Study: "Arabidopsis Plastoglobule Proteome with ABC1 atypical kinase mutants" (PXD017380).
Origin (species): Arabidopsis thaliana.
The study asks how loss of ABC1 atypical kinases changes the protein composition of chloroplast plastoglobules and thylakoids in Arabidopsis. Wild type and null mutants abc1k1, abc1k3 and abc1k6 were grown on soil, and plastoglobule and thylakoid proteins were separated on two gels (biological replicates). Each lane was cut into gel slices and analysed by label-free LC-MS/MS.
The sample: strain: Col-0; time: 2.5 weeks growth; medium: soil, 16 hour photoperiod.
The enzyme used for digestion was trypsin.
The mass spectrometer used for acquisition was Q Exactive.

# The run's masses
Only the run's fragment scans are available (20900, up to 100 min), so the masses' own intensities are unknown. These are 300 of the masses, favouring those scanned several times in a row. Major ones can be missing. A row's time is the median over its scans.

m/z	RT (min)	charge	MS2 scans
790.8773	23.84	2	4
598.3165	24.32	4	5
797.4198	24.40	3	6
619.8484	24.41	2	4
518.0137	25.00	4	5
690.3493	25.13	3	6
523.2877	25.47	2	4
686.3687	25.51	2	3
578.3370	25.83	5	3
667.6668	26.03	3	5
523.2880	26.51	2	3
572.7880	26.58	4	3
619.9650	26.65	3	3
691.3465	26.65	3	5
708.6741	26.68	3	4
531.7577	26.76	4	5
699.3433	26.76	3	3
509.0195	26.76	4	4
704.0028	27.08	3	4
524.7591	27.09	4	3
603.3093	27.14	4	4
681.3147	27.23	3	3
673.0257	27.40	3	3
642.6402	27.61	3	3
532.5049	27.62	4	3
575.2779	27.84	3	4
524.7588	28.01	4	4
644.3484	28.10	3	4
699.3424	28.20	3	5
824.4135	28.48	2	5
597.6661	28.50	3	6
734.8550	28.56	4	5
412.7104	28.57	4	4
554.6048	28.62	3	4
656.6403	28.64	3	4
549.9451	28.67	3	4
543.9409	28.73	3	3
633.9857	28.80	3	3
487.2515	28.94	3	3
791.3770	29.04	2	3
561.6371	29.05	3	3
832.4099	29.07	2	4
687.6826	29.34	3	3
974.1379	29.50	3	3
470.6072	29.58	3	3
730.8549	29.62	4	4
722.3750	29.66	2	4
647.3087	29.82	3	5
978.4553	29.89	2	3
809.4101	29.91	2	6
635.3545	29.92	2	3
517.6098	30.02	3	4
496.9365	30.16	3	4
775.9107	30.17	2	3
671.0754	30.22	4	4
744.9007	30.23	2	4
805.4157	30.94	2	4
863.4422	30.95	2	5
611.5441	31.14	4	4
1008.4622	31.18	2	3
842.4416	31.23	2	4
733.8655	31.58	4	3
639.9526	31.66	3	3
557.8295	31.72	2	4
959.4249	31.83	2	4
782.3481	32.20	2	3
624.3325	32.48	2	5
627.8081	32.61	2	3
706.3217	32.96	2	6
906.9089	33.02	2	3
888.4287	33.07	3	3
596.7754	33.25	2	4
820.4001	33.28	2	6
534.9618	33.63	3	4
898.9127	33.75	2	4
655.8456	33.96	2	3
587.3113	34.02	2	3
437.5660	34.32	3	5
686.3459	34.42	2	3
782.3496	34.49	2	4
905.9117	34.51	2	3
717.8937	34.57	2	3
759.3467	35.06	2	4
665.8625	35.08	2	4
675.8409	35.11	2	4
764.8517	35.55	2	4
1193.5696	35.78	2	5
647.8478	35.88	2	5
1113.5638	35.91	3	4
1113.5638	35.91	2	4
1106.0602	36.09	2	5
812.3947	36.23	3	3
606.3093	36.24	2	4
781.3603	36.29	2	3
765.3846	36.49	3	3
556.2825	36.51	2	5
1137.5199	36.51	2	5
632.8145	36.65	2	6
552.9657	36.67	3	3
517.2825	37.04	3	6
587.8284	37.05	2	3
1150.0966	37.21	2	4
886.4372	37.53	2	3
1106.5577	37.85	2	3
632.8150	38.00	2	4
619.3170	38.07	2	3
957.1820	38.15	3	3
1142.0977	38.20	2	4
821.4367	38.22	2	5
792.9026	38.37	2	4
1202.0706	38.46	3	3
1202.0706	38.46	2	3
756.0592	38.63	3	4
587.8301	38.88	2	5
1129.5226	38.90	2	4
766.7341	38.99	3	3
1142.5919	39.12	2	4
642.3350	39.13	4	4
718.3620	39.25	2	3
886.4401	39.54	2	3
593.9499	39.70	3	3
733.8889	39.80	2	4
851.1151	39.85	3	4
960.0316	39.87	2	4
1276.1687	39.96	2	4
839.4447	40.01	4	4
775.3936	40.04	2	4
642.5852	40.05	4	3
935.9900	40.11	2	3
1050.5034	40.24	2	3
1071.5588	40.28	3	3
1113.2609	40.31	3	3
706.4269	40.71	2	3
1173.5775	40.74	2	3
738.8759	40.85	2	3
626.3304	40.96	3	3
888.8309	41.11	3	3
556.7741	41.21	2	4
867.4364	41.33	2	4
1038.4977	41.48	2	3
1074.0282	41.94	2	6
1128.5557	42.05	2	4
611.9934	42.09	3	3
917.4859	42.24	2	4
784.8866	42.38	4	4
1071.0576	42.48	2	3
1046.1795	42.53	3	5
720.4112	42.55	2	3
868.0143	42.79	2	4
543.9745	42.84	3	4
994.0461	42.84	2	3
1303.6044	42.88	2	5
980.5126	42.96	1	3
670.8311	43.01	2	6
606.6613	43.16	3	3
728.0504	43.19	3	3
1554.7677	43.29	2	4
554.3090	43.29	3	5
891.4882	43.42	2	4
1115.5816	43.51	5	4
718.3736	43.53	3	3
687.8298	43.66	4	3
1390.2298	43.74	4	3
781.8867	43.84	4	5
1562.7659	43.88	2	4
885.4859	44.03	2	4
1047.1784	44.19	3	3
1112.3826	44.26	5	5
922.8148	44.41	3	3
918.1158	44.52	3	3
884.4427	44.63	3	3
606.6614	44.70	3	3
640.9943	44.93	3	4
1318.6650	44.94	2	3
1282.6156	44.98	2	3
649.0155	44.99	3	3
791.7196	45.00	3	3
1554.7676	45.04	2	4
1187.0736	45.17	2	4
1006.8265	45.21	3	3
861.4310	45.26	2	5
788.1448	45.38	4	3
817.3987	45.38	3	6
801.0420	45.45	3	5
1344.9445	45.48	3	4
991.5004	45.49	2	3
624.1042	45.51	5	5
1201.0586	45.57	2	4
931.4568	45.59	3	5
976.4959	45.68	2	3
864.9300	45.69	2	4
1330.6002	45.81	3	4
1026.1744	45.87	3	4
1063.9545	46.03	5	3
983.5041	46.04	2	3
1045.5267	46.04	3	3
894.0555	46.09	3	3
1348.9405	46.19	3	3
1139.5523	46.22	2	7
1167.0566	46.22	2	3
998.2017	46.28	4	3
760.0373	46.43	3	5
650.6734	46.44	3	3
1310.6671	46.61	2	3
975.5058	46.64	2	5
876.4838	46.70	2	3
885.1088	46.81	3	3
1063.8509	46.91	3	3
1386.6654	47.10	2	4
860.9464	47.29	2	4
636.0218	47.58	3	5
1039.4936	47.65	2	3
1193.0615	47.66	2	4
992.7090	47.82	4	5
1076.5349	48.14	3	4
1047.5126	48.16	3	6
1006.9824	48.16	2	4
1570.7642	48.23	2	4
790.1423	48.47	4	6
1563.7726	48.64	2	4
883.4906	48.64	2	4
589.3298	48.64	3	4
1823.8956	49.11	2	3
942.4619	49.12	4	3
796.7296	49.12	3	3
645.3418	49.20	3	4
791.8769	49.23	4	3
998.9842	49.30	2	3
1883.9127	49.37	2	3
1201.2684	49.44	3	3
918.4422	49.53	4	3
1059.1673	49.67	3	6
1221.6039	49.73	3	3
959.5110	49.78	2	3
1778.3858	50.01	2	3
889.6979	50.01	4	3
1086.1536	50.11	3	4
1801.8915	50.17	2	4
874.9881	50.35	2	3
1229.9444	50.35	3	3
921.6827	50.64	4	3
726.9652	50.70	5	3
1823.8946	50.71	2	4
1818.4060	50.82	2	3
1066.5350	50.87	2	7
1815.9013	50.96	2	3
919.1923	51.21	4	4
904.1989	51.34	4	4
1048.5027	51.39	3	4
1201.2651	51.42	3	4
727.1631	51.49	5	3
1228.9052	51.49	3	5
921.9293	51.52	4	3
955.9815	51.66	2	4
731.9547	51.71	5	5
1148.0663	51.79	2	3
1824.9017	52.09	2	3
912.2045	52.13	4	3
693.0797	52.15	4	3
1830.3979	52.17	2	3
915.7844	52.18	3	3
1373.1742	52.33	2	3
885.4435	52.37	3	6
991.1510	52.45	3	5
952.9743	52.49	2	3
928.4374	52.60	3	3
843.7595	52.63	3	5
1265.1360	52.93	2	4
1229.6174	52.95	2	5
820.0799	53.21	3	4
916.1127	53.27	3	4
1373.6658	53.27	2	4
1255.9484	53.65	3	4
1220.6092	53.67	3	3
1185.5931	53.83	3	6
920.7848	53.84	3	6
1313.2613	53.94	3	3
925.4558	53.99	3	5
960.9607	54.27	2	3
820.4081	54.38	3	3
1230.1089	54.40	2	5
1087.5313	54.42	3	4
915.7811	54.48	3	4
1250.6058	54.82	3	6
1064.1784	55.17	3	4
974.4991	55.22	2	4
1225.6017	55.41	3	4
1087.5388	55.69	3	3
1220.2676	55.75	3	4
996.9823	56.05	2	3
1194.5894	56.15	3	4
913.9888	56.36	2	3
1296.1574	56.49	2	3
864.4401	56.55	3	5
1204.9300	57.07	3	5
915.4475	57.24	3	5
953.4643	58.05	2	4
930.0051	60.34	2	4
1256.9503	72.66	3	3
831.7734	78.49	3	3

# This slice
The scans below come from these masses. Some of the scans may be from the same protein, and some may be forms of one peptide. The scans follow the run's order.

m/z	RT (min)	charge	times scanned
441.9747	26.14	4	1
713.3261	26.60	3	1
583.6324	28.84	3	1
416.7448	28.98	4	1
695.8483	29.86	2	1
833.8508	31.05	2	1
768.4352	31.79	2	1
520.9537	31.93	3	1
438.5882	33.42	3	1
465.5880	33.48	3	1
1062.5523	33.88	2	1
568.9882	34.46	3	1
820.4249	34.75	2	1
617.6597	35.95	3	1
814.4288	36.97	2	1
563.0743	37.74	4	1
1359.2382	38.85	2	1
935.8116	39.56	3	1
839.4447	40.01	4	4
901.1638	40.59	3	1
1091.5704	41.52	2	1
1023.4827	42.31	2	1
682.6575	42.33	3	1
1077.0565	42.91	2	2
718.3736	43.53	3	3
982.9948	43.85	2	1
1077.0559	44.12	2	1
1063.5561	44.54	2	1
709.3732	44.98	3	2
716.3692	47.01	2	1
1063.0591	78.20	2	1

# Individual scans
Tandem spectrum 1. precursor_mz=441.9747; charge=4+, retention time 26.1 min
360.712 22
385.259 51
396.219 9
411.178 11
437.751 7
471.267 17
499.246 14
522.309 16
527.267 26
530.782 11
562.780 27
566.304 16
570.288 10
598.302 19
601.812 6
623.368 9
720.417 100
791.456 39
Best candidate: AAQDIAAADM[Oxidation]APTHPIR (0.99)
Protein: 14-3-3-like protein G-BOX factor 14 lambda (GRF6, P48349)
Assigned peaks: 360.712 y(6)^2; 385.259 y(3); 499.246 b(5); 522.309 y(4); 527.267 y(9)^2; 530.782 y(10)-64^2; 562.780 y(10)^2; 566.304 y(11)-64^2; 570.288 b(6); 598.302 y(11)^2; 623.368 y(5); 720.417 y(6); 791.456 y(7)

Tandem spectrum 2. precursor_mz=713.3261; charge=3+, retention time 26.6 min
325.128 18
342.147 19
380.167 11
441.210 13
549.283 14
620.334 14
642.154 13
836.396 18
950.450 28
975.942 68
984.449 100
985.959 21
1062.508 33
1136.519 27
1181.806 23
Best candidate: SNASVGNGSVEDANTDASEVSK (0.60)
Protein: WPP domain-containing protein 2 (WPP2, Q9C500), if the peptide is right
Assigned peaks: 342.147 b(4)-18; 441.210 b(5)-18; 549.283 y(5); 620.334 y(6); 836.396 y(8); 950.450 y(9); 984.449 b(11)-18; 1136.519 y(11)

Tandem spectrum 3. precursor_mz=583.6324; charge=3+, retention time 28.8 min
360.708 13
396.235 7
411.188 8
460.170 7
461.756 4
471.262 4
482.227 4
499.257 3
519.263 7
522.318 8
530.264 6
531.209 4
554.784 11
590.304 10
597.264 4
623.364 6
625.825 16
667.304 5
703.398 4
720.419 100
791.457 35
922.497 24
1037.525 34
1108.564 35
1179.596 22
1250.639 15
Relative to scan 1, this peptide measures about 15.99 Da lighter. The peaks in common include that scan's b(5), y(4), y(5), y(6), y(6)^2 and y(7). Shifted by that mass, divided by the ion's charge: that scan's y(9)^2 to 519.263, y(10)^2 to 554.784, y(11)^2 to 590.304.
Best candidate: AAQDIAAADMAPTHPIR (0.99)
Protein: 14-3-3-like protein G-BOX factor 14 lambda (GRF6, P48349)
Assigned peaks: 360.708 y(6)^2; 396.235 y(7)^2; 461.756 y(8)^2; 471.262 a(5); 482.227 b(5)-17; 499.257 b(5); 519.263 y(9)^2; 522.318 y(4); 554.784 y(10)^2; 590.304 y(11)^2; 623.364 y(5); 625.825 y(12)^2; 703.398 y(6)-17; 720.419 y(6); 791.457 y(7); 922.497 y(8); 1037.525 y(9); 1108.564 y(10); 1179.596 y(11); 1250.639 y(12)

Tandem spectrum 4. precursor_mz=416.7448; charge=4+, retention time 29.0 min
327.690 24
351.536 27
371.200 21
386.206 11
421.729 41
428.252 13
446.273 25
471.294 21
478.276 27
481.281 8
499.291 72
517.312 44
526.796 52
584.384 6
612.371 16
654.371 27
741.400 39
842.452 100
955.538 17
Best candidate: KADLAIPITSHASLAR (0.99)
Protein: Ferritin-1, chloroplastic (FER1, Q39101)
Assigned peaks: 327.690 y(6)^2; 351.536 y(10)^3; 371.200 y(7)^2; 421.729 y(8)^2; 428.252 b(4); 446.273 y(4); 471.294 a(5); 478.276 y(9)^2; 481.281 b(5)-18; 499.291 b(5); 517.312 y(5); 526.796 y(10)^2; 612.371 b(6); 654.371 y(6); 741.400 y(7); 842.452 y(8); 955.538 y(9)

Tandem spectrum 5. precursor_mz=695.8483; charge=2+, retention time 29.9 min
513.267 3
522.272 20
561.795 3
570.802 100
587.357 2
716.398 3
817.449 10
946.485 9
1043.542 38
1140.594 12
Best candidate: YSPPETEEIAVR (0.99)
Protein: Adenylate kinase 2, chloroplastic (At5g47840, Q9FIJ7)
Assigned peaks: 513.267 y(9)-18^2; 522.272 y(9)^2; 561.795 y(10)-18^2; 570.802 y(10)^2; 587.357 y(5); 716.398 y(6); 817.449 y(7); 946.485 y(8); 1043.542 y(9); 1140.594 y(10)

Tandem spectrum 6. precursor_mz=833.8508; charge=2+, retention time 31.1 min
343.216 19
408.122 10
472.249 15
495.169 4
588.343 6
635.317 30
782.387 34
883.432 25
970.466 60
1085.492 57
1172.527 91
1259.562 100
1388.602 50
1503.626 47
Best candidate: YDESSDSTFYEAPR (0.99)
Protein: Methyltransferase type 11 domain-containing protein (At4g29590, A0A178UTX2)
Assigned peaks: 472.249 y(4); 495.169 b(4); 635.317 y(5); 782.387 y(6); 883.432 y(7); 970.466 y(8); 1085.492 y(9); 1172.527 y(10); 1259.562 y(11); 1388.602 y(12); 1503.626 y(13)

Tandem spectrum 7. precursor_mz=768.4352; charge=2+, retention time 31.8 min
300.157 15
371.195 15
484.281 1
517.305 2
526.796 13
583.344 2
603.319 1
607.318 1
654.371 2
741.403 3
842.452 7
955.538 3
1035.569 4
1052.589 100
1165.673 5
Compared with scan 4, this peptide measures about 128.09 Da lighter. Recurring here: scan 4's y(6), y(7), y(8), y(9) and y(10)^2. Shifted by that mass: that scan's b(4) to 300.157 (b(3) here), b(5) to 371.195 (b(4) here), b(6) to 484.281 (b(5) here).
Best candidate: ADLAIPITSHASLAR (0.99)
Protein: Ferritin-1, chloroplastic (FER1, Q39101)
Assigned peaks: 300.157 b(3); 371.195 b(4); 484.281 b(5); 526.796 y(10)^2; 583.344 y(11)^2; 654.371 y(6); 741.403 y(7); 842.452 y(8); 955.538 y(9); 1035.569 y(10)-17; 1052.589 y(10); 1165.673 y(11)

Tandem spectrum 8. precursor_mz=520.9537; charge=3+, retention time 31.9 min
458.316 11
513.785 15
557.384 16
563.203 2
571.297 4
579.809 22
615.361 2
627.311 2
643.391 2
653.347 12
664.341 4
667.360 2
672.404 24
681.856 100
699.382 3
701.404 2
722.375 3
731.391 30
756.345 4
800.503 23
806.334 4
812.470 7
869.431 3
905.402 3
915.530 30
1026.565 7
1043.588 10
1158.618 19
Best candidate: VVGFDQDKDVAVLR (0.99)
Protein: Protease Do-like 1, chloroplastic (DEGP1, O22609)
Assigned peaks: 458.316 y(4); 513.785 y(9)-17^2; 557.384 y(5); 571.297 y(10)-17^2; 579.809 y(10)^2; 653.347 y(11)^2; 672.404 y(6); 681.856 y(12)^2; 731.391 y(13)^2; 800.503 y(7); 915.530 y(8); 1026.565 y(9)-17; 1043.588 y(9); 1158.618 y(10)

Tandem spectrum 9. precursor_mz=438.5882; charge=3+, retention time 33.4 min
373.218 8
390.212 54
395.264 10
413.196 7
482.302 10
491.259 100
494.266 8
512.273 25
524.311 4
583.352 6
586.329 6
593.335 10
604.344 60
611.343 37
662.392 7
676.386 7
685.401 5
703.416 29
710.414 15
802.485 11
Best candidate: VESPVVVITGASR (0.99)
Protein: 3-oxoacyl-[acyl-carrier-protein] reductase, chloroplastic (At1g24360, P33207)
Assigned peaks: 390.212 y(4); 395.264 int. PVVV; 491.259 y(5); 494.266 b(5)-18; 512.273 b(5); 583.352 a(6); 586.329 y(6)-18; 593.335 b(6)-18; 604.344 y(6); 611.343 b(6); 685.401 y(7)-18; 703.416 y(7); 710.414 b(7); 802.485 y(8)

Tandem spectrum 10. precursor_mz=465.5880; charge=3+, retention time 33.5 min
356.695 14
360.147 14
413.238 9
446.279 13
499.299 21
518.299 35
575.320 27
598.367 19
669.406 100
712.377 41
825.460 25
Best candidate: PFDPLLHEAISR (0.90)
Protein: GrpE protein homolog (C24_LOCUS3506, A0A5S9WM58)
Assigned peaks: 356.695 y(6)^2; 413.238 y(7)^2; 446.279 y(4); 518.299 y(9)^2; 575.320 y(5); 712.377 y(6); 825.460 y(7)

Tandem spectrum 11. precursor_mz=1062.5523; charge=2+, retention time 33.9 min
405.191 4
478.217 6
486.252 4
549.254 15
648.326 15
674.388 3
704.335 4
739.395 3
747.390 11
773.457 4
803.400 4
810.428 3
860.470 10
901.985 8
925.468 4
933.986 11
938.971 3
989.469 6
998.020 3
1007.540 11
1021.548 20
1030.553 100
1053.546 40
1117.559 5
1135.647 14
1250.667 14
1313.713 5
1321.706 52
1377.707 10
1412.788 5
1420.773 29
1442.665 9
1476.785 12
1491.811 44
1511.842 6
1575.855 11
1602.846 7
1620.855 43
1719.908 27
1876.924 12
Best candidate: EKM[Oxidation]VEAVADKFIVVADDTK (0.99)
Protein: Probable ribose-5-phosphate isomerase 3, chloroplastic (RPI3, Q9S726)
Assigned peaks: 478.217 y(4); 549.254 y(5); 648.326 y(6); 704.335 b(6); 747.390 y(7); 803.400 b(7); 860.470 y(8); 901.985 y(17)-64^2; 925.468 y(17)-17^2; 933.986 y(17)^2; 938.971 b(17)^2; 989.469 b(9); 998.020 y(18)^2; 1007.540 y(9); 1030.553 precursor-64^2; 1053.546 precursor-18^2; 1117.559 b(10); 1135.647 y(10); 1250.667 y(11); 1313.713 b(12)-64; 1321.706 y(12); 1377.707 b(12); 1412.788 b(13)-64; 1420.773 y(13); 1476.785 b(13); 1491.811 y(14); 1575.855 b(14); 1602.846 y(15)-18; 1620.855 y(15); 1719.908 y(16); 1876.924 b(17)

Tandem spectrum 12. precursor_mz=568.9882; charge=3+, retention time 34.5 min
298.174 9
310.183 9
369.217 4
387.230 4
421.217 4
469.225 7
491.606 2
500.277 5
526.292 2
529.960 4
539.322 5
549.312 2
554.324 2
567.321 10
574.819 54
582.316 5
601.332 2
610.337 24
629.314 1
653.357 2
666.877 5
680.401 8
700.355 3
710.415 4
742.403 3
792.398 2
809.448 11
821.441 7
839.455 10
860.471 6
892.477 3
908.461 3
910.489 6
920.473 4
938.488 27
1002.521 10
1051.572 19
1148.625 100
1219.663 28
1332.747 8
Best candidate: VATTLAPLEEIKEYK (0.99)
Protein: Protein POST-ILLUMINATION CHLOROPHYLL FLUORESCENCE INCREASE, chloroplastic (PIFI, Q9LVZ5)
Assigned peaks: 500.277 int. EEIK; 526.292 y(8)^2; 539.322 b(6)-18; 567.321 y(4); 574.819 y(9)^2; 582.316 int. PLEEI; 601.332 y(10)-18^2; 610.337 y(10)^2; 666.877 y(11)^2; 680.401 y(5); 710.415 int. PLEEIK; 809.448 y(6); 920.473 y(7)-18; 938.488 y(7); 1051.572 y(8); 1148.625 y(9); 1219.663 y(10); 1332.747 y(11)

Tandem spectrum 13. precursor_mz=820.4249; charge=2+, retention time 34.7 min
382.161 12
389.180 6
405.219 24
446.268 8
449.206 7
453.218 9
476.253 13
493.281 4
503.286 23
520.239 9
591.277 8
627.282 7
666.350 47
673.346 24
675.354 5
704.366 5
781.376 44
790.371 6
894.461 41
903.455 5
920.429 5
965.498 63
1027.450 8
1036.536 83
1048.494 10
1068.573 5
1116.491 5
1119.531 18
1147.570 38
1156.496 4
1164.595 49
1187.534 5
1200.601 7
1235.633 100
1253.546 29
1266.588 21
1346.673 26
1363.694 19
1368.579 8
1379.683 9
Best candidate: YLQAQAAIDYGIADK (0.99)
Protein: ATP-dependent Clp protease proteolytic subunit-related protein 1, chloroplastic (CLPR1, Q9XJ35)
Assigned peaks: 405.219 b(3); 446.268 y(4); 449.206 int. IDYG; 476.253 b(4); 503.286 y(5); 666.350 y(6); 673.346 y(13)-18^2; 675.354 b(6); 781.376 y(7); 894.461 y(8); 965.498 y(9); 1036.536 y(10); 1147.570 y(11)-17; 1164.595 y(11); 1235.633 y(12); 1346.673 y(13)-17; 1363.694 y(13)

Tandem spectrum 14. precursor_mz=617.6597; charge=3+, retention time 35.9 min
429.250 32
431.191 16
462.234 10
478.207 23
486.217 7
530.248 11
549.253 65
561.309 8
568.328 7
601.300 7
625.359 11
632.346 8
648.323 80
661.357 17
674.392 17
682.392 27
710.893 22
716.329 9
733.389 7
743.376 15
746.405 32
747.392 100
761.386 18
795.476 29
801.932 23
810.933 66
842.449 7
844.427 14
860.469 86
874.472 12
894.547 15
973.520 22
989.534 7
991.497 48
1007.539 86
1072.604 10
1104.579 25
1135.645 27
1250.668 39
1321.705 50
Relative to scan 11, this peptide measures about 273.13 Da lighter. Shared peaks include scan 11's y(5), y(6), y(7), y(8), y(9), y(10), y(11) and y(12). Shifted by that mass: scan 11's b(6) to 431.191 (b(4) here), b(9) to 716.329 (b(7) here), b(10) to 844.427 (b(8) here), b(12) to 1104.579 (b(10) here).
Best candidate: MVEAVADKFIVVADDTK (0.99)
Protein: Probable ribose-5-phosphate isomerase 3, chloroplastic (RPI3, Q9S726)
Assigned peaks: 431.191 b(4); 462.234 int. ADKF; 549.253 y(5); 568.328 y(10)^2; 601.300 b(6); 648.323 y(6); 661.357 y(12)^2; 710.893 y(13)^2; 716.329 b(7); 746.405 y(14)^2; 747.392 y(7); 801.932 y(15)-18^2; 810.933 y(15)^2; 844.427 b(8); 860.469 y(8); 989.534 y(9)-18; 991.497 b(9); 1007.539 y(9); 1104.579 b(10); 1135.645 y(10); 1250.668 y(11); 1321.705 y(12)
Apparently also in the isolation window: NILVIGPVPGQK, 2+, precursor 617.88. Ions: 429.250 y(4); 682.392 y(7); 795.476 y(8); 894.547 y(9)

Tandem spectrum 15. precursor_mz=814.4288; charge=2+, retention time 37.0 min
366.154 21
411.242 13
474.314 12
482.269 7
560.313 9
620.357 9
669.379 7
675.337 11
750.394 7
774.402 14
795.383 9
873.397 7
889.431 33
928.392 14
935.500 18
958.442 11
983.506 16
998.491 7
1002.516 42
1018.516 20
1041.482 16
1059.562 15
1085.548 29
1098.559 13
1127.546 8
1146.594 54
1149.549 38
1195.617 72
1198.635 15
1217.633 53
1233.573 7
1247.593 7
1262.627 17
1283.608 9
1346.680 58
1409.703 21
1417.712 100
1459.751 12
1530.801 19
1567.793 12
Best candidate: PLAEASDEDLIEVVK (0.99)
Protein: Chlorophyll(ide) b reductase NOL, chloroplastic (NOL, Q8LEU3)
Assigned peaks: 482.269 b(5); 928.392 b(9); 1041.482 b(10); 1059.562 y(9); 1146.594 y(10); 1217.633 y(11); 1283.608 b(12); 1346.680 y(12); 1417.712 y(13); 1530.801 y(14)

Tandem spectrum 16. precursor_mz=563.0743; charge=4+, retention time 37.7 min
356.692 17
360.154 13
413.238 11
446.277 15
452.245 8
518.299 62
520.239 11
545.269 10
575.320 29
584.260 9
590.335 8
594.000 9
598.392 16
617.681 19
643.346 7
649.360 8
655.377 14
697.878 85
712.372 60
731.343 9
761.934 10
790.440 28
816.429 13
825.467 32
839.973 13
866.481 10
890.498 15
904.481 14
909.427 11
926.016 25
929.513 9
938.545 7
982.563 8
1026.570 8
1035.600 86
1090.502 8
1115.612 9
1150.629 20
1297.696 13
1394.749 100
Against scan 10, the neutral mass is about 854.53 Da heavier. Recurring here: scan 10's y(4), y(5), y(6), y(6)^2, y(7), y(7)^2 and y(9)^2.
Best candidate: VSVIATVGKPFDPLLHEAISR (0.99)
Protein: GrpE protein homolog (C24_LOCUS3506, A0A5S9WM58)
Assigned peaks: 356.692 y(6)^2; 413.238 y(7)^2; 446.277 y(4); 518.299 y(9)^2; 575.320 y(5); 590.335 int. PLLHE; 594.000 y(16)^3; 617.681 y(17)^3; 649.360 y(11)^2; 655.377 y(18)^3; 697.878 y(12)^2; 712.372 y(6); 761.934 y(13)^2; 790.440 y(14)^2; 825.467 y(7); 839.973 y(15)^2; 890.498 y(16)^2; 926.016 y(17)^2; 929.513 b(18)-17^2; 938.545 y(8); 982.563 y(18)^2; 1035.600 y(9); 1150.629 y(10); 1297.696 y(11); 1394.749 y(12)

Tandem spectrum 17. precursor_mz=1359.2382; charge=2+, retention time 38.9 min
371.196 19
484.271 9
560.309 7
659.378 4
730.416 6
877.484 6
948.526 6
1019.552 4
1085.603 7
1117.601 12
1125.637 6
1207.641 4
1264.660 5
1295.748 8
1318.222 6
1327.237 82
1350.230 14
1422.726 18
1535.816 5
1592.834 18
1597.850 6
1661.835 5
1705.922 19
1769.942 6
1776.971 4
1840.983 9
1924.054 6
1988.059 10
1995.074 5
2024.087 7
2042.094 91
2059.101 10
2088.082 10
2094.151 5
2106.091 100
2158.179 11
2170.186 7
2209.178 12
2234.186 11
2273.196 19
Best candidate: AVEAIKPGM[Oxidation]VLGLGTGSTAAFAVDQIGK (0.99)
Protein: Probable ribose-5-phosphate isomerase 3, chloroplastic (RPI3, Q9S726)
Assigned peaks: 371.196 b(4); 484.271 b(5); 560.309 y(5); 659.378 y(6); 730.416 y(7); 877.484 y(8); 948.526 y(9); 1019.552 y(10); 1085.603 y(23)-64^2; 1117.601 y(23)^2; 1125.637 b(11); 1207.641 y(12); 1264.660 y(13); 1295.748 b(13); 1327.237 precursor-64^2; 1350.230 precursor-18^2; 1422.726 y(15); 1535.816 y(16); 1592.834 y(17); 1597.850 b(17); 1705.922 y(18); 1769.942 b(19); 1840.983 b(20); 1924.054 b(21)-64; 1988.059 b(21); 2042.094 b(22)-17; 2059.101 b(22); 2088.082 y(22)-18; 2106.091 y(22); 2158.179 b(23); 2170.186 y(23)-64; 2234.186 y(23); 2273.196 b(24)

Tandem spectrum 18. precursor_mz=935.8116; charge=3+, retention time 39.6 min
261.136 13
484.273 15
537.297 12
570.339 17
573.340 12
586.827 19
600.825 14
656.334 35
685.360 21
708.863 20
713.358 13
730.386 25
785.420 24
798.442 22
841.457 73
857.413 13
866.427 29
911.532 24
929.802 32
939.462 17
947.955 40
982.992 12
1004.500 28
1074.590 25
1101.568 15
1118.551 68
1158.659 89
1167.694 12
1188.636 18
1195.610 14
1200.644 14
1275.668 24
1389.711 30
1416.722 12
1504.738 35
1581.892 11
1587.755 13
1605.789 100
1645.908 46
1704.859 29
Best candidate: LRVDGDGKPYVTDNSNYIIDLYFK (0.99)
Protein: Probable ribose-5-phosphate isomerase 3, chloroplastic (RPI3, Q9S726)
Assigned peaks: 600.825 b(11)^2; 656.334 b(6); 685.360 y(5); 708.863 b(13)^2; 713.358 b(7); 798.442 y(6); 841.457 b(8); 857.413 b(16)-18^2; 866.427 b(16)^2; 911.532 y(7); 929.802 precursor-18^3; 947.955 b(17)^2; 982.992 y(16)^2; 1004.500 b(18)^2; 1074.590 y(8); 1101.568 b(10); 1118.551 b(20)^2; 1188.636 y(9); 1200.644 b(11); 1275.668 y(10); 1389.711 y(11); 1416.722 b(13); 1504.738 y(12); 1605.789 y(13); 1704.859 y(14)

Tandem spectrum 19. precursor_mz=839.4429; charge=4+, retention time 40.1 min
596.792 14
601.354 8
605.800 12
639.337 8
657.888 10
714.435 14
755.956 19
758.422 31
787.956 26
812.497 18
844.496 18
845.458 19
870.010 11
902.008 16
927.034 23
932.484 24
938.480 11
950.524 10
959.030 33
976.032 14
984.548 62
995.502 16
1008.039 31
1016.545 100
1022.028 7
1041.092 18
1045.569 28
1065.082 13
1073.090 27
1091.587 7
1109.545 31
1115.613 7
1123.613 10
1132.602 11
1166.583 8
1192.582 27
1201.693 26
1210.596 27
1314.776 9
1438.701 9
Best candidate: no reliable match

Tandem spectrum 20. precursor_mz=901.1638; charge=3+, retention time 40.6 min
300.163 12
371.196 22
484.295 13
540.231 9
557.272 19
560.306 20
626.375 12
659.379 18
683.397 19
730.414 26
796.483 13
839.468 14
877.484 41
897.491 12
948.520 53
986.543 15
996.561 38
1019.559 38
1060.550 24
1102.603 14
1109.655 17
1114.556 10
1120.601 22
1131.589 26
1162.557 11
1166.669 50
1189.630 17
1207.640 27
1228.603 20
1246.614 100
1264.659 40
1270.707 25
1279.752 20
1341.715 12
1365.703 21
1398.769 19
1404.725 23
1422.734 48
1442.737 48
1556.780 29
Relative to scan 17, this peptide measures about 15.99 Da lighter. Shared peaks include that scan's y(6), y(7), y(8), y(9), y(10), y(12), y(13) and y(15). Shifted by that mass: that scan's b(11) to 1109.655, b(13) to 1279.752.
Best candidate: AVEAIKPGMVLGLGTGSTAAFAVDQIGK (0.99)
Protein: Probable ribose-5-phosphate isomerase 3, chloroplastic (RPI3, Q9S726)
Assigned peaks: 371.196 b(4); 560.306 y(5); 659.379 y(6); 730.414 y(7); 877.484 y(8); 897.491 b(9); 948.520 y(9); 986.543 b(21)^2; 996.561 b(10); 1019.559 y(10); 1102.603 y(11)-18; 1109.655 b(11); 1120.601 y(11); 1166.669 b(12); 1189.630 y(12)-18; 1207.640 y(12); 1264.659 y(13); 1279.752 b(13); 1365.703 y(14); 1404.725 y(15)-18; 1422.734 y(15)

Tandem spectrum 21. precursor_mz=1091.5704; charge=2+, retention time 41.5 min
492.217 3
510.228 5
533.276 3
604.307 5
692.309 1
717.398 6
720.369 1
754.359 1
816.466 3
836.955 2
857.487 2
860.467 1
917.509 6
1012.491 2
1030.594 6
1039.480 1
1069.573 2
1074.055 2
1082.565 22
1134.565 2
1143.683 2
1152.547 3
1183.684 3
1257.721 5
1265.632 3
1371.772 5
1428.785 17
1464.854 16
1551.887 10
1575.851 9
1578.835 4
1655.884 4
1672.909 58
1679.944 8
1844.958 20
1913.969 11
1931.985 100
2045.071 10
Best candidate: HLSD[Carbamidomethyl]PFGNNLLTVIAGTAER (0.90)
Protein: Chlorophyll a-b binding protein CP26, chloroplastic (LHCB5, Q9XF89)
Assigned peaks: 492.217 b(4)-18; 510.228 b(4); 533.276 y(5); 604.307 y(6); 717.398 y(7); 754.359 b(6); 816.466 y(8); 836.955 y(16)^2; 917.509 y(9); 1030.594 y(10); 1082.565 precursor-18^2; 1143.683 y(11); 1152.547 b(10); 1257.721 y(12); 1265.632 b(11); 1371.772 y(13); 1428.785 y(14); 1575.851 y(15); 1578.835 b(14); 1655.884 y(16)-17; 1672.909 y(16); 1844.958 y(17); 1913.969 y(18)-18; 1931.985 y(18); 2045.071 y(19)

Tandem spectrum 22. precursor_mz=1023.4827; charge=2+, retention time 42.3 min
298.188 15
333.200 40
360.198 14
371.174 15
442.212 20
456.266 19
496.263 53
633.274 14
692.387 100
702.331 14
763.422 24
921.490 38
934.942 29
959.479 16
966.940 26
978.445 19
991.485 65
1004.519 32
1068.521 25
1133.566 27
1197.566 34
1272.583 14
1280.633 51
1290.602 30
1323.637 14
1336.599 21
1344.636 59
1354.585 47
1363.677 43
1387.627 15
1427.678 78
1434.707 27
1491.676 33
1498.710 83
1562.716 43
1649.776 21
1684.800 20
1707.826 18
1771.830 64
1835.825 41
Best candidate: LPSWAM[Oxidation]FEM[Oxidation]GTAPVYWK (0.99)
Protein: Protein POST-ILLUMINATION CHLOROPHYLL FLUORESCENCE INCREASE, chloroplastic (PIFI, Q9LVZ5)
Assigned peaks: 333.200 y(2); 371.174 int. PSW; 442.212 int. PSWA; 496.263 y(3); 692.387 y(5); 702.331 b(6); 763.422 y(6); 921.490 y(8); 934.942 y(16)-64^2; 966.940 y(16)^2; 978.445 b(8); 991.485 precursor-64^2; 1068.521 y(9); 1133.566 y(10)-64; 1197.566 y(10); 1280.633 y(11)-64; 1336.599 b(12)-18; 1344.636 y(11); 1354.585 b(12); 1427.678 y(12)-64; 1491.676 y(12); 1498.710 y(13)-64; 1562.716 y(13); 1649.776 b(15)-64; 1684.800 y(14)-64; 1771.830 y(15)-64; 1835.825 y(15)

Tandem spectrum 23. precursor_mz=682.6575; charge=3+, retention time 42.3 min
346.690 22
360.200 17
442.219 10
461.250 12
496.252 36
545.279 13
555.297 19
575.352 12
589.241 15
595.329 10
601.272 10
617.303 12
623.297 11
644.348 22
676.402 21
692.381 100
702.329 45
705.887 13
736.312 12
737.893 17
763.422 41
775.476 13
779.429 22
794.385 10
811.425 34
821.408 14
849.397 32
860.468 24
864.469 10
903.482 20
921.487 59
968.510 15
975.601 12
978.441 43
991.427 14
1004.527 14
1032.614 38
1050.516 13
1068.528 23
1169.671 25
Same neutral mass as scan 22, in a different charge state and at about the same time. Shared peaks include that scan's b(6), b(8), y(3), y(5), y(6), y(8) and y(9).
Best candidate: LPSWAM[Oxidation]FEM[Oxidation]GTAPVYWK (0.99)
Protein: Protein POST-ILLUMINATION CHLOROPHYLL FLUORESCENCE INCREASE, chloroplastic (PIFI, Q9LVZ5)
Assigned peaks: 346.690 y(5)^2; 461.250 y(8)^2; 496.252 y(3); 555.297 b(5); 595.329 y(4); 692.381 y(5); 702.329 b(6); 736.312 int. PSWAM[Oxidation]F; 763.422 y(6); 821.408 a(7); 849.397 b(7); 864.469 y(7); 903.482 y(8)-18; 921.487 y(8); 978.441 b(8); 1004.527 y(9)-64; 1050.516 y(9)-18; 1068.528 y(9)

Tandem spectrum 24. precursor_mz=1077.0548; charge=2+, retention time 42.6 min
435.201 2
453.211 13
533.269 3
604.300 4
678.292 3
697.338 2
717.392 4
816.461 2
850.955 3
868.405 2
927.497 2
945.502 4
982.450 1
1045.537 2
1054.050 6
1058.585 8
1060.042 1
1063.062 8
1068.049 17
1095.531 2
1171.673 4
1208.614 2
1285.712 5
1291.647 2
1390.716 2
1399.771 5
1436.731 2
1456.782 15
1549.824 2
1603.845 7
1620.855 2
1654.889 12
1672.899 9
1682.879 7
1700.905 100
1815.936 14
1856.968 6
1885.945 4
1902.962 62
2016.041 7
Relative to scan 21, the neutral mass is about 29.03 Da lighter. Recurring here: scan 21's y(5), y(6), y(7) and y(8). Shifted by that mass: that scan's b(14) to 1549.824, y(14) to 1399.771 (y(13) here), y(17) to 1815.936, y(18) to 1902.962, y(19) to 2016.041.
Best candidate: HLSDPFGNNLLT[Formyl]VIAGTAER (0.90)
Protein: Chlorophyll a-b binding protein CP26, chloroplastic (LHCB5, Q9XF89)
Assigned peaks: 435.201 b(4)-18; 453.211 b(4); 533.269 y(5); 604.300 y(6); 697.338 b(6); 717.392 y(7); 816.461 y(8); 850.955 y(16)^2; 868.405 b(8); 927.497 y(9)-18; 945.502 y(9); 982.450 b(9); 1058.585 y(10); 1068.049 precursor-18^2; 1095.531 b(10); 1171.673 y(11); 1208.614 b(11); 1285.712 y(12); 1399.771 y(13); 1436.731 b(13); 1456.782 y(14); 1549.824 b(14); 1603.845 y(15); 1620.855 b(15); 1682.879 y(16)-18; 1700.905 y(16); 1815.936 y(17); 1885.945 y(18)-17; 1902.962 y(18); 2016.041 y(19)

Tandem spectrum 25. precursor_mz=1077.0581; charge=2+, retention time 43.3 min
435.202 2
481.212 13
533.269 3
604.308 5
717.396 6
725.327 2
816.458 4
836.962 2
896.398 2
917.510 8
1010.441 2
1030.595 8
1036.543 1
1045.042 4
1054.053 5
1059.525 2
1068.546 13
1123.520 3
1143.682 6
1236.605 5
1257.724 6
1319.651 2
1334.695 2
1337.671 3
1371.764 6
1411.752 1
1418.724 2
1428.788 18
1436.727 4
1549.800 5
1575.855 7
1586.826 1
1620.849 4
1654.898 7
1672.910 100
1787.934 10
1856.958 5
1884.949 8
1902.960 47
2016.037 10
Same precursor as scan 24. A modification may sit on another residue here, which would move the fragments between the two sites. Recurring here: that scan's b(14), b(15), y(5), y(6), y(7), y(8), y(18) and y(19).
Best candidate: HLS[Formyl]DPFGNNLLTVIAGTAER (0.90)
Protein: Chlorophyll a-b binding protein CP26, chloroplastic (LHCB5, Q9XF89)
Assigned peaks: 481.212 b(4); 533.269 y(5); 604.308 y(6); 717.396 y(7); 725.327 b(6); 816.458 y(8); 836.962 y(16)^2; 896.398 b(8); 917.510 y(9); 1010.441 b(9); 1030.595 y(10); 1068.546 precursor-17^2; 1123.520 b(10); 1143.682 y(11); 1236.605 b(11); 1257.724 y(12); 1319.651 b(12)-18; 1337.671 b(12); 1371.764 y(13); 1411.752 y(14)-17; 1418.724 b(13)-18; 1428.788 y(14); 1436.727 b(13); 1549.800 b(14); 1575.855 y(15); 1620.849 b(15); 1654.898 y(16)-18; 1672.910 y(16); 1787.934 y(17); 1884.949 y(18)-18; 1902.960 y(18); 2016.037 y(19)

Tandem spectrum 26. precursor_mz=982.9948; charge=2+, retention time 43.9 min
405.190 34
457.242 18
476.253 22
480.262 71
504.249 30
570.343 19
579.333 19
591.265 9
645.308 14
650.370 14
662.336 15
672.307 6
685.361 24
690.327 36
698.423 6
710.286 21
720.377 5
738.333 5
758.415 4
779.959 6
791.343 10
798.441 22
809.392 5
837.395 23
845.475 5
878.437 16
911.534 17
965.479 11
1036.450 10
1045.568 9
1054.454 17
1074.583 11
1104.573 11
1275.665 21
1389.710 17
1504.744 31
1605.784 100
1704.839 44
Against scan 18, the neutral mass is about 840.44 Da lighter. Shared peaks include scan 18's y(6), y(7), y(8), y(10), y(11), y(12), y(13) and y(14).
Best candidate: PYVTDNSNYIIDLYFK (0.90)
Protein: Probable ribose-5-phosphate isomerase 3, chloroplastic (RPI3, Q9S726)
Assigned peaks: 457.242 y(3); 672.307 b(6)-18; 685.361 y(5); 798.441 y(6); 911.534 y(7); 1036.450 b(9)-18; 1054.454 b(9); 1074.583 y(8); 1275.665 y(10); 1389.710 y(11); 1504.744 y(12); 1605.784 y(13); 1704.839 y(14)

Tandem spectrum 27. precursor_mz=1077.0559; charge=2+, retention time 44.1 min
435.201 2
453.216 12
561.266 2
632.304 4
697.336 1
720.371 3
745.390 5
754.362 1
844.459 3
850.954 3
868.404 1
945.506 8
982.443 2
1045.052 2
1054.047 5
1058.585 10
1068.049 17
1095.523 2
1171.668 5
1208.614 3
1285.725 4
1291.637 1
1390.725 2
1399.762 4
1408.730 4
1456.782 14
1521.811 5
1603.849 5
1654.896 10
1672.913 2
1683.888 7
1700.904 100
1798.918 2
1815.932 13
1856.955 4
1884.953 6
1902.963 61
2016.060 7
The same precursor as scan 24, but 2 min later. A modification may sit on another residue here, which would move the fragments between the two sites. Shared peaks include that scan's y(13), y(14), y(15), y(16), y(16)^2, y(17), y(18) and y(19).
Best candidate: HLSDPFGNNLLTVIAGT[Formyl]AER (0.85)
Protein: Chlorophyll a-b binding protein CP26, chloroplastic (LHCB5, Q9XF89)
Assigned peaks: 435.201 b(4)-18; 453.216 b(4); 561.266 y(5); 632.304 y(6); 697.336 b(6); 745.390 y(7); 754.362 b(7); 844.459 y(8); 850.954 y(16)^2; 868.404 b(8); 945.506 y(9); 982.443 b(9); 1058.585 y(10); 1068.049 precursor-18^2; 1095.523 b(10); 1171.668 y(11); 1208.614 b(11); 1285.725 y(12); 1291.637 b(12)-18; 1390.725 b(13)-18; 1399.762 y(13); 1408.730 b(13); 1456.782 y(14); 1521.811 b(14); 1603.849 y(15); 1683.888 y(16)-17; 1700.904 y(16); 1798.918 y(17)-17; 1815.932 y(17); 1884.953 y(18)-18; 1902.963 y(18); 2016.060 y(19)

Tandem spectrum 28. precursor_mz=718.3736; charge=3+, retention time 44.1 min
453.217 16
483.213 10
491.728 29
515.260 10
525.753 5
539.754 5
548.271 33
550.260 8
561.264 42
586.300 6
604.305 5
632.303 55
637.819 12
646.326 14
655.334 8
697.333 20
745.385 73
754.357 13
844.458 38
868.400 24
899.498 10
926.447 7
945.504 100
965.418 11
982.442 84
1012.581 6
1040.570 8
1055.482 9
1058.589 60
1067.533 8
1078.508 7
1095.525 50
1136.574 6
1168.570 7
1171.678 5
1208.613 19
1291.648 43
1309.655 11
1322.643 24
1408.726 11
The same neutral mass as scan 27, at another charge and at about the same time. Shared peaks include scan 27's b(13), y(5), y(6), y(7), y(8), y(9), y(10) and y(11).
Best candidate: HLSDPFGNNLLTVIAGT[Formyl]AER (0.85)
Protein: Chlorophyll a-b binding protein CP26, chloroplastic (LHCB5, Q9XF89)
Assigned peaks: 483.213 b(9)-17^2; 491.728 b(9)^2; 539.754 b(10)-17^2; 548.271 b(10)^2; 550.260 b(5); 561.264 y(5); 632.303 y(6); 646.326 b(12)-18^2; 655.334 b(12)^2; 697.333 b(6); 745.385 y(7); 754.357 b(7); 844.458 y(8); 868.400 b(8); 945.504 y(9); 965.418 b(9)-17; 982.442 b(9); 1040.570 y(10)-18; 1058.589 y(10); 1067.533 a(10); 1078.508 b(10)-17; 1095.525 b(10); 1171.678 y(11); 1208.613 b(11); 1291.648 b(12)-18; 1309.655 b(12); 1408.726 b(13)

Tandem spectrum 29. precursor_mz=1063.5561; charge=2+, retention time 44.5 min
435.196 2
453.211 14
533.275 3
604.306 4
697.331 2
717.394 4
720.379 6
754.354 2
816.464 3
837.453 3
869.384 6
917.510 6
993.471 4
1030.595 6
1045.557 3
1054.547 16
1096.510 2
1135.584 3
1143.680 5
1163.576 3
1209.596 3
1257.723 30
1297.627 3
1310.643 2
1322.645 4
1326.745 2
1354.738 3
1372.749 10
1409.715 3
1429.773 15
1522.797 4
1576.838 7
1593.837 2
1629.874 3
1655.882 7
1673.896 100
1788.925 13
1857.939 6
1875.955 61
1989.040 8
Against scan 21, this peptide measures about 56.03 Da lighter. The peaks in common include scan 21's y(5), y(6), y(7), y(8), y(9), y(10), y(11) and y(12). Shifted by that mass: scan 21's b(10) to 1096.510, b(11) to 1209.596, b(14) to 1522.797, y(14) to 1372.749 (y(13) here), y(17) to 1788.925.
Best candidate: HLSDPFGN[Deamidated]NLLTVIAGTAER (0.99)
Protein: Chlorophyll a-b binding protein CP26, chloroplastic (LHCB5, Q9XF89)
Assigned peaks: 453.211 b(4); 533.275 y(5); 604.306 y(6); 697.331 b(6); 717.394 y(7); 754.354 b(7); 816.464 y(8); 837.453 y(16)^2; 869.384 b(8); 917.510 y(9); 1030.595 y(10); 1054.547 precursor-18^2; 1096.510 b(10); 1143.680 y(11); 1209.596 b(11); 1257.723 y(12); 1310.643 b(12); 1354.738 y(13)-18; 1372.749 y(13); 1409.715 b(13); 1429.773 y(14); 1522.797 b(14); 1576.838 y(15); 1593.837 b(15); 1655.882 y(16)-18; 1673.896 y(16); 1788.925 y(17); 1857.939 y(18)-18; 1875.955 y(18); 1989.040 y(19)

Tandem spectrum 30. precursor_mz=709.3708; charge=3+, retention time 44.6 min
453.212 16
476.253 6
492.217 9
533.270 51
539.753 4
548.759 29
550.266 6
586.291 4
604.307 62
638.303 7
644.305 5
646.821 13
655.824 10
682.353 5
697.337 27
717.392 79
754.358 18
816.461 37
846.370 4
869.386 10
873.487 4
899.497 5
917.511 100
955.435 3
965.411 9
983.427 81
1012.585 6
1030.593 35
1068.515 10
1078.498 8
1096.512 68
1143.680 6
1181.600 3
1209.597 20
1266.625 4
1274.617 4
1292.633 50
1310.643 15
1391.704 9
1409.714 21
Same neutral mass as scan 29, at another charge and at about the same time. Recurring here: scan 29's b(13), y(5), y(6), y(7), y(8), y(9), y(10) and y(11).
Best candidate: HLSDPFGN[Deamidated]NLLTVIAGTAER (0.85) or HLSDPFGNN[Deamidated]LLTVIAGTAER (0.15)
Protein: Chlorophyll a-b binding protein CP26, chloroplastic (LHCB5, Q9XF89)
Assigned peaks, taking the likeliest candidate: 453.212 b(4); 476.253 y(4); 492.217 b(9)^2; 533.270 y(5); 539.753 b(10)-18^2; 548.759 b(10)^2; 550.266 b(5); 586.291 y(6)-18; 604.307 y(6); 644.305 int. PFGN[Deamidated]NL; 646.821 b(12)-18^2; 655.824 b(12)^2; 697.337 b(6); 717.392 y(7); 754.358 b(7); 816.461 y(8); 869.386 b(8); 899.497 y(9)-18; 917.511 y(9); 955.435 a(9); 965.411 b(9)-18; 983.427 b(9); 1012.585 y(10)-18; 1030.593 y(10); 1068.515 a(10); 1078.498 b(10)-18; 1096.512 b(10); 1143.680 y(11); 1181.600 a(11); 1209.597 b(11); 1292.633 b(12)-18; 1310.643 b(12); 1391.704 b(13)-18; 1409.714 b(13)

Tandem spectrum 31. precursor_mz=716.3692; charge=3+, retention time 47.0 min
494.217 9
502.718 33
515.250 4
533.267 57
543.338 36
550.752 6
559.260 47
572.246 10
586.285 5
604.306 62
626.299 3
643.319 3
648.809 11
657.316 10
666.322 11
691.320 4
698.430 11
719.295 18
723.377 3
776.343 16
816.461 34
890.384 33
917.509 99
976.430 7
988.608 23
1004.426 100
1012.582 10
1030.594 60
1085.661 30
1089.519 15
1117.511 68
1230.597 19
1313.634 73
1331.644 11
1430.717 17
Against scan 21, the neutral mass is about 35.04 Da lighter. Recurring here: that scan's y(5), y(6), y(8), y(9) and y(10). Moved by the same mass: scan 21's b(10) to 1117.511, b(11) to 1230.597.
Best candidate: HLSDPFGNNLLTVIAGTAER plus a sodium ion in place of a proton (+21.982 Da), site not determined (0.90)
Protein: Chlorophyll a-b binding protein CP26, chloroplastic (LHCB5, Q9XF89)
Assigned peaks: 502.718 b(9)^2; 533.267 y(5); 550.752 b(10)-17^2; 559.260 b(10)^2; 572.246 b(5); 604.306 y(6); 657.316 b(12)-18^2; 666.322 b(12)^2; 776.343 b(7); 816.461 y(8); 890.384 b(8); 917.509 y(9); 976.430 a(9); 1004.426 b(9); 1012.582 y(10)-18; 1030.594 y(10); 1089.519 a(10); 1117.511 b(10); 1230.597 b(11); 1313.634 b(12)-18; 1331.644 b(12); 1430.717 b(13)

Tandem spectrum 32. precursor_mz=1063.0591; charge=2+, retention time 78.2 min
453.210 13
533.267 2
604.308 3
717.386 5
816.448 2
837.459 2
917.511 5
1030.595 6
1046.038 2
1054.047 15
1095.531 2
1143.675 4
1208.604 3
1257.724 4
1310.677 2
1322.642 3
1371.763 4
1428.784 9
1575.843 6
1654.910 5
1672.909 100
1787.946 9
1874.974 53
Against scan 21, the neutral mass is about 57.02 Da lighter. Recurring here: scan 21's y(9), y(10), y(11), y(12), y(13), y(14), y(15) and y(16). Shifted by that mass: that scan's b(4) to 453.210, b(10) to 1095.531, b(11) to 1208.604, y(17) to 1787.946, y(18) to 1874.974.
Best candidate: HLSDPFGNNLLTVIAGTAER (0.99)
Protein: Chlorophyll a-b binding protein CP26, chloroplastic (LHCB5, Q9XF89)
Assigned peaks: 453.210 b(4); 533.267 y(5); 604.308 y(6); 717.386 y(7); 816.448 y(8); 917.511 y(9); 1030.595 y(10); 1054.047 precursor-18^2; 1095.531 b(10); 1143.675 y(11); 1208.604 b(11); 1257.724 y(12); 1371.763 y(13); 1428.784 y(14); 1575.843 y(15); 1654.910 y(16)-18; 1672.909 y(16); 1787.946 y(17); 1874.974 y(18)

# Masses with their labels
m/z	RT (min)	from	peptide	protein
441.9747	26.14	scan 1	AAQDIAAADM[Oxidation]APTHPIR	GRF6
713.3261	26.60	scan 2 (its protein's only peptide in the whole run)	SNASVGNGSVEDANTDASEVSK (uncertain)	WPP2, if the peptide is right (rests on one peptide)
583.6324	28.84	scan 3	AAQDIAAADMAPTHPIR	GRF6
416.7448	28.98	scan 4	KADLAIPITSHASLAR	FER1
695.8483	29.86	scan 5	YSPPETEEIAVR	At5g47840
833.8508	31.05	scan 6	YDESSDSTFYEAPR	Methyltransferase type 11 domain-containing protein (A0A178UTX2)
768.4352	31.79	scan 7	ADLAIPITSHASLAR	FER1
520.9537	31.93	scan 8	VVGFDQDKDVAVLR	DEGP1
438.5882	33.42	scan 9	VESPVVVITGASR	At1g24360
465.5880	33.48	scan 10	PFDPLLHEAISR	GrpE protein homolog (A0A5S9WM58)
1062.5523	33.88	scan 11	EKM[Oxidation]VEAVADKFIVVADDTK	RPI3
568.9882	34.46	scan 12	VATTLAPLEEIKEYK	PIFI
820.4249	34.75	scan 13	YLQAQAAIDYGIADK	CLPR1
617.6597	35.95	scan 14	MVEAVADKFIVVADDTK	RPI3
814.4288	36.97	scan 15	PLAEASDEDLIEVVK	NOL
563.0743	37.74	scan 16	VSVIATVGKPFDPLLHEAISR	GrpE protein homolog (A0A5S9WM58)
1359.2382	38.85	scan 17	AVEAIKPGM[Oxidation]VLGLGTGSTAAFAVDQIGK	RPI3
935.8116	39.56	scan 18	LRVDGDGKPYVTDNSNYIIDLYFK	RPI3
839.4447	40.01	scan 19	unassigned	-
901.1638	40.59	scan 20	AVEAIKPGMVLGLGTGSTAAFAVDQIGK	RPI3
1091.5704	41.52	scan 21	HLSD[Carbamidomethyl]PFGNNLLTVIAGTAER	LHCB5
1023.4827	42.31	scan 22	LPSWAM[Oxidation]FEM[Oxidation]GTAPVYWK	PIFI
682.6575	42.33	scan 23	LPSWAM[Oxidation]FEM[Oxidation]GTAPVYWK	PIFI
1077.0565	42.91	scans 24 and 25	HLS[Formyl]DPFGNNLLTVIAGTAER	LHCB5
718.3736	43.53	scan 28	HLSDPFGNNLLTVIAGT[Formyl]AER	LHCB5
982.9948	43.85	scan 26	PYVTDNSNYIIDLYFK	RPI3
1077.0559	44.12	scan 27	HLSDPFGNNLLTVIAGT[Formyl]AER	LHCB5
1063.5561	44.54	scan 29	HLSDPFGN[Deamidated]NLLTVIAGTAER	LHCB5
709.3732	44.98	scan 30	HLSDPFGN[Deamidated]NLLTVIAGTAER (site uncertain)	LHCB5
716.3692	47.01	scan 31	HLSDPFGNNLLTVIAGTAER + a sodium ion in place of a proton (+21.982 Da) (site open)	LHCB5
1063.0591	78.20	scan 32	HLSDPFGNNLLTVIAGTAER	LHCB5

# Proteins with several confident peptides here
- Scans 4 and 7: 2 peptides of Ferritin-1, chloroplastic (FER1, Q39101). These scans cover residues 72-87 of its 255 residues.
- Scans 10 and 16: 2 peptides of GrpE protein homolog (C24_LOCUS3506, A0A5S9WM58). These scans cover residues 206-226 of its 279 residues.
- Scans 11, 14, 17, 18, 20 and 26: 5 peptides of Probable ribose-5-phosphate isomerase 3, chloroplastic (RPI3, Q9S726). These scans cover residues 56-83, 149-167 and 208-231 of its 276 residues.
- Scans 12, 22 and 23: 2 peptides of Protein POST-ILLUMINATION CHLOROPHYLL FLUORESCENCE INCREASE, chloroplastic (PIFI, Q9LVZ5). These scans cover residues 49-80 of its 268 residues.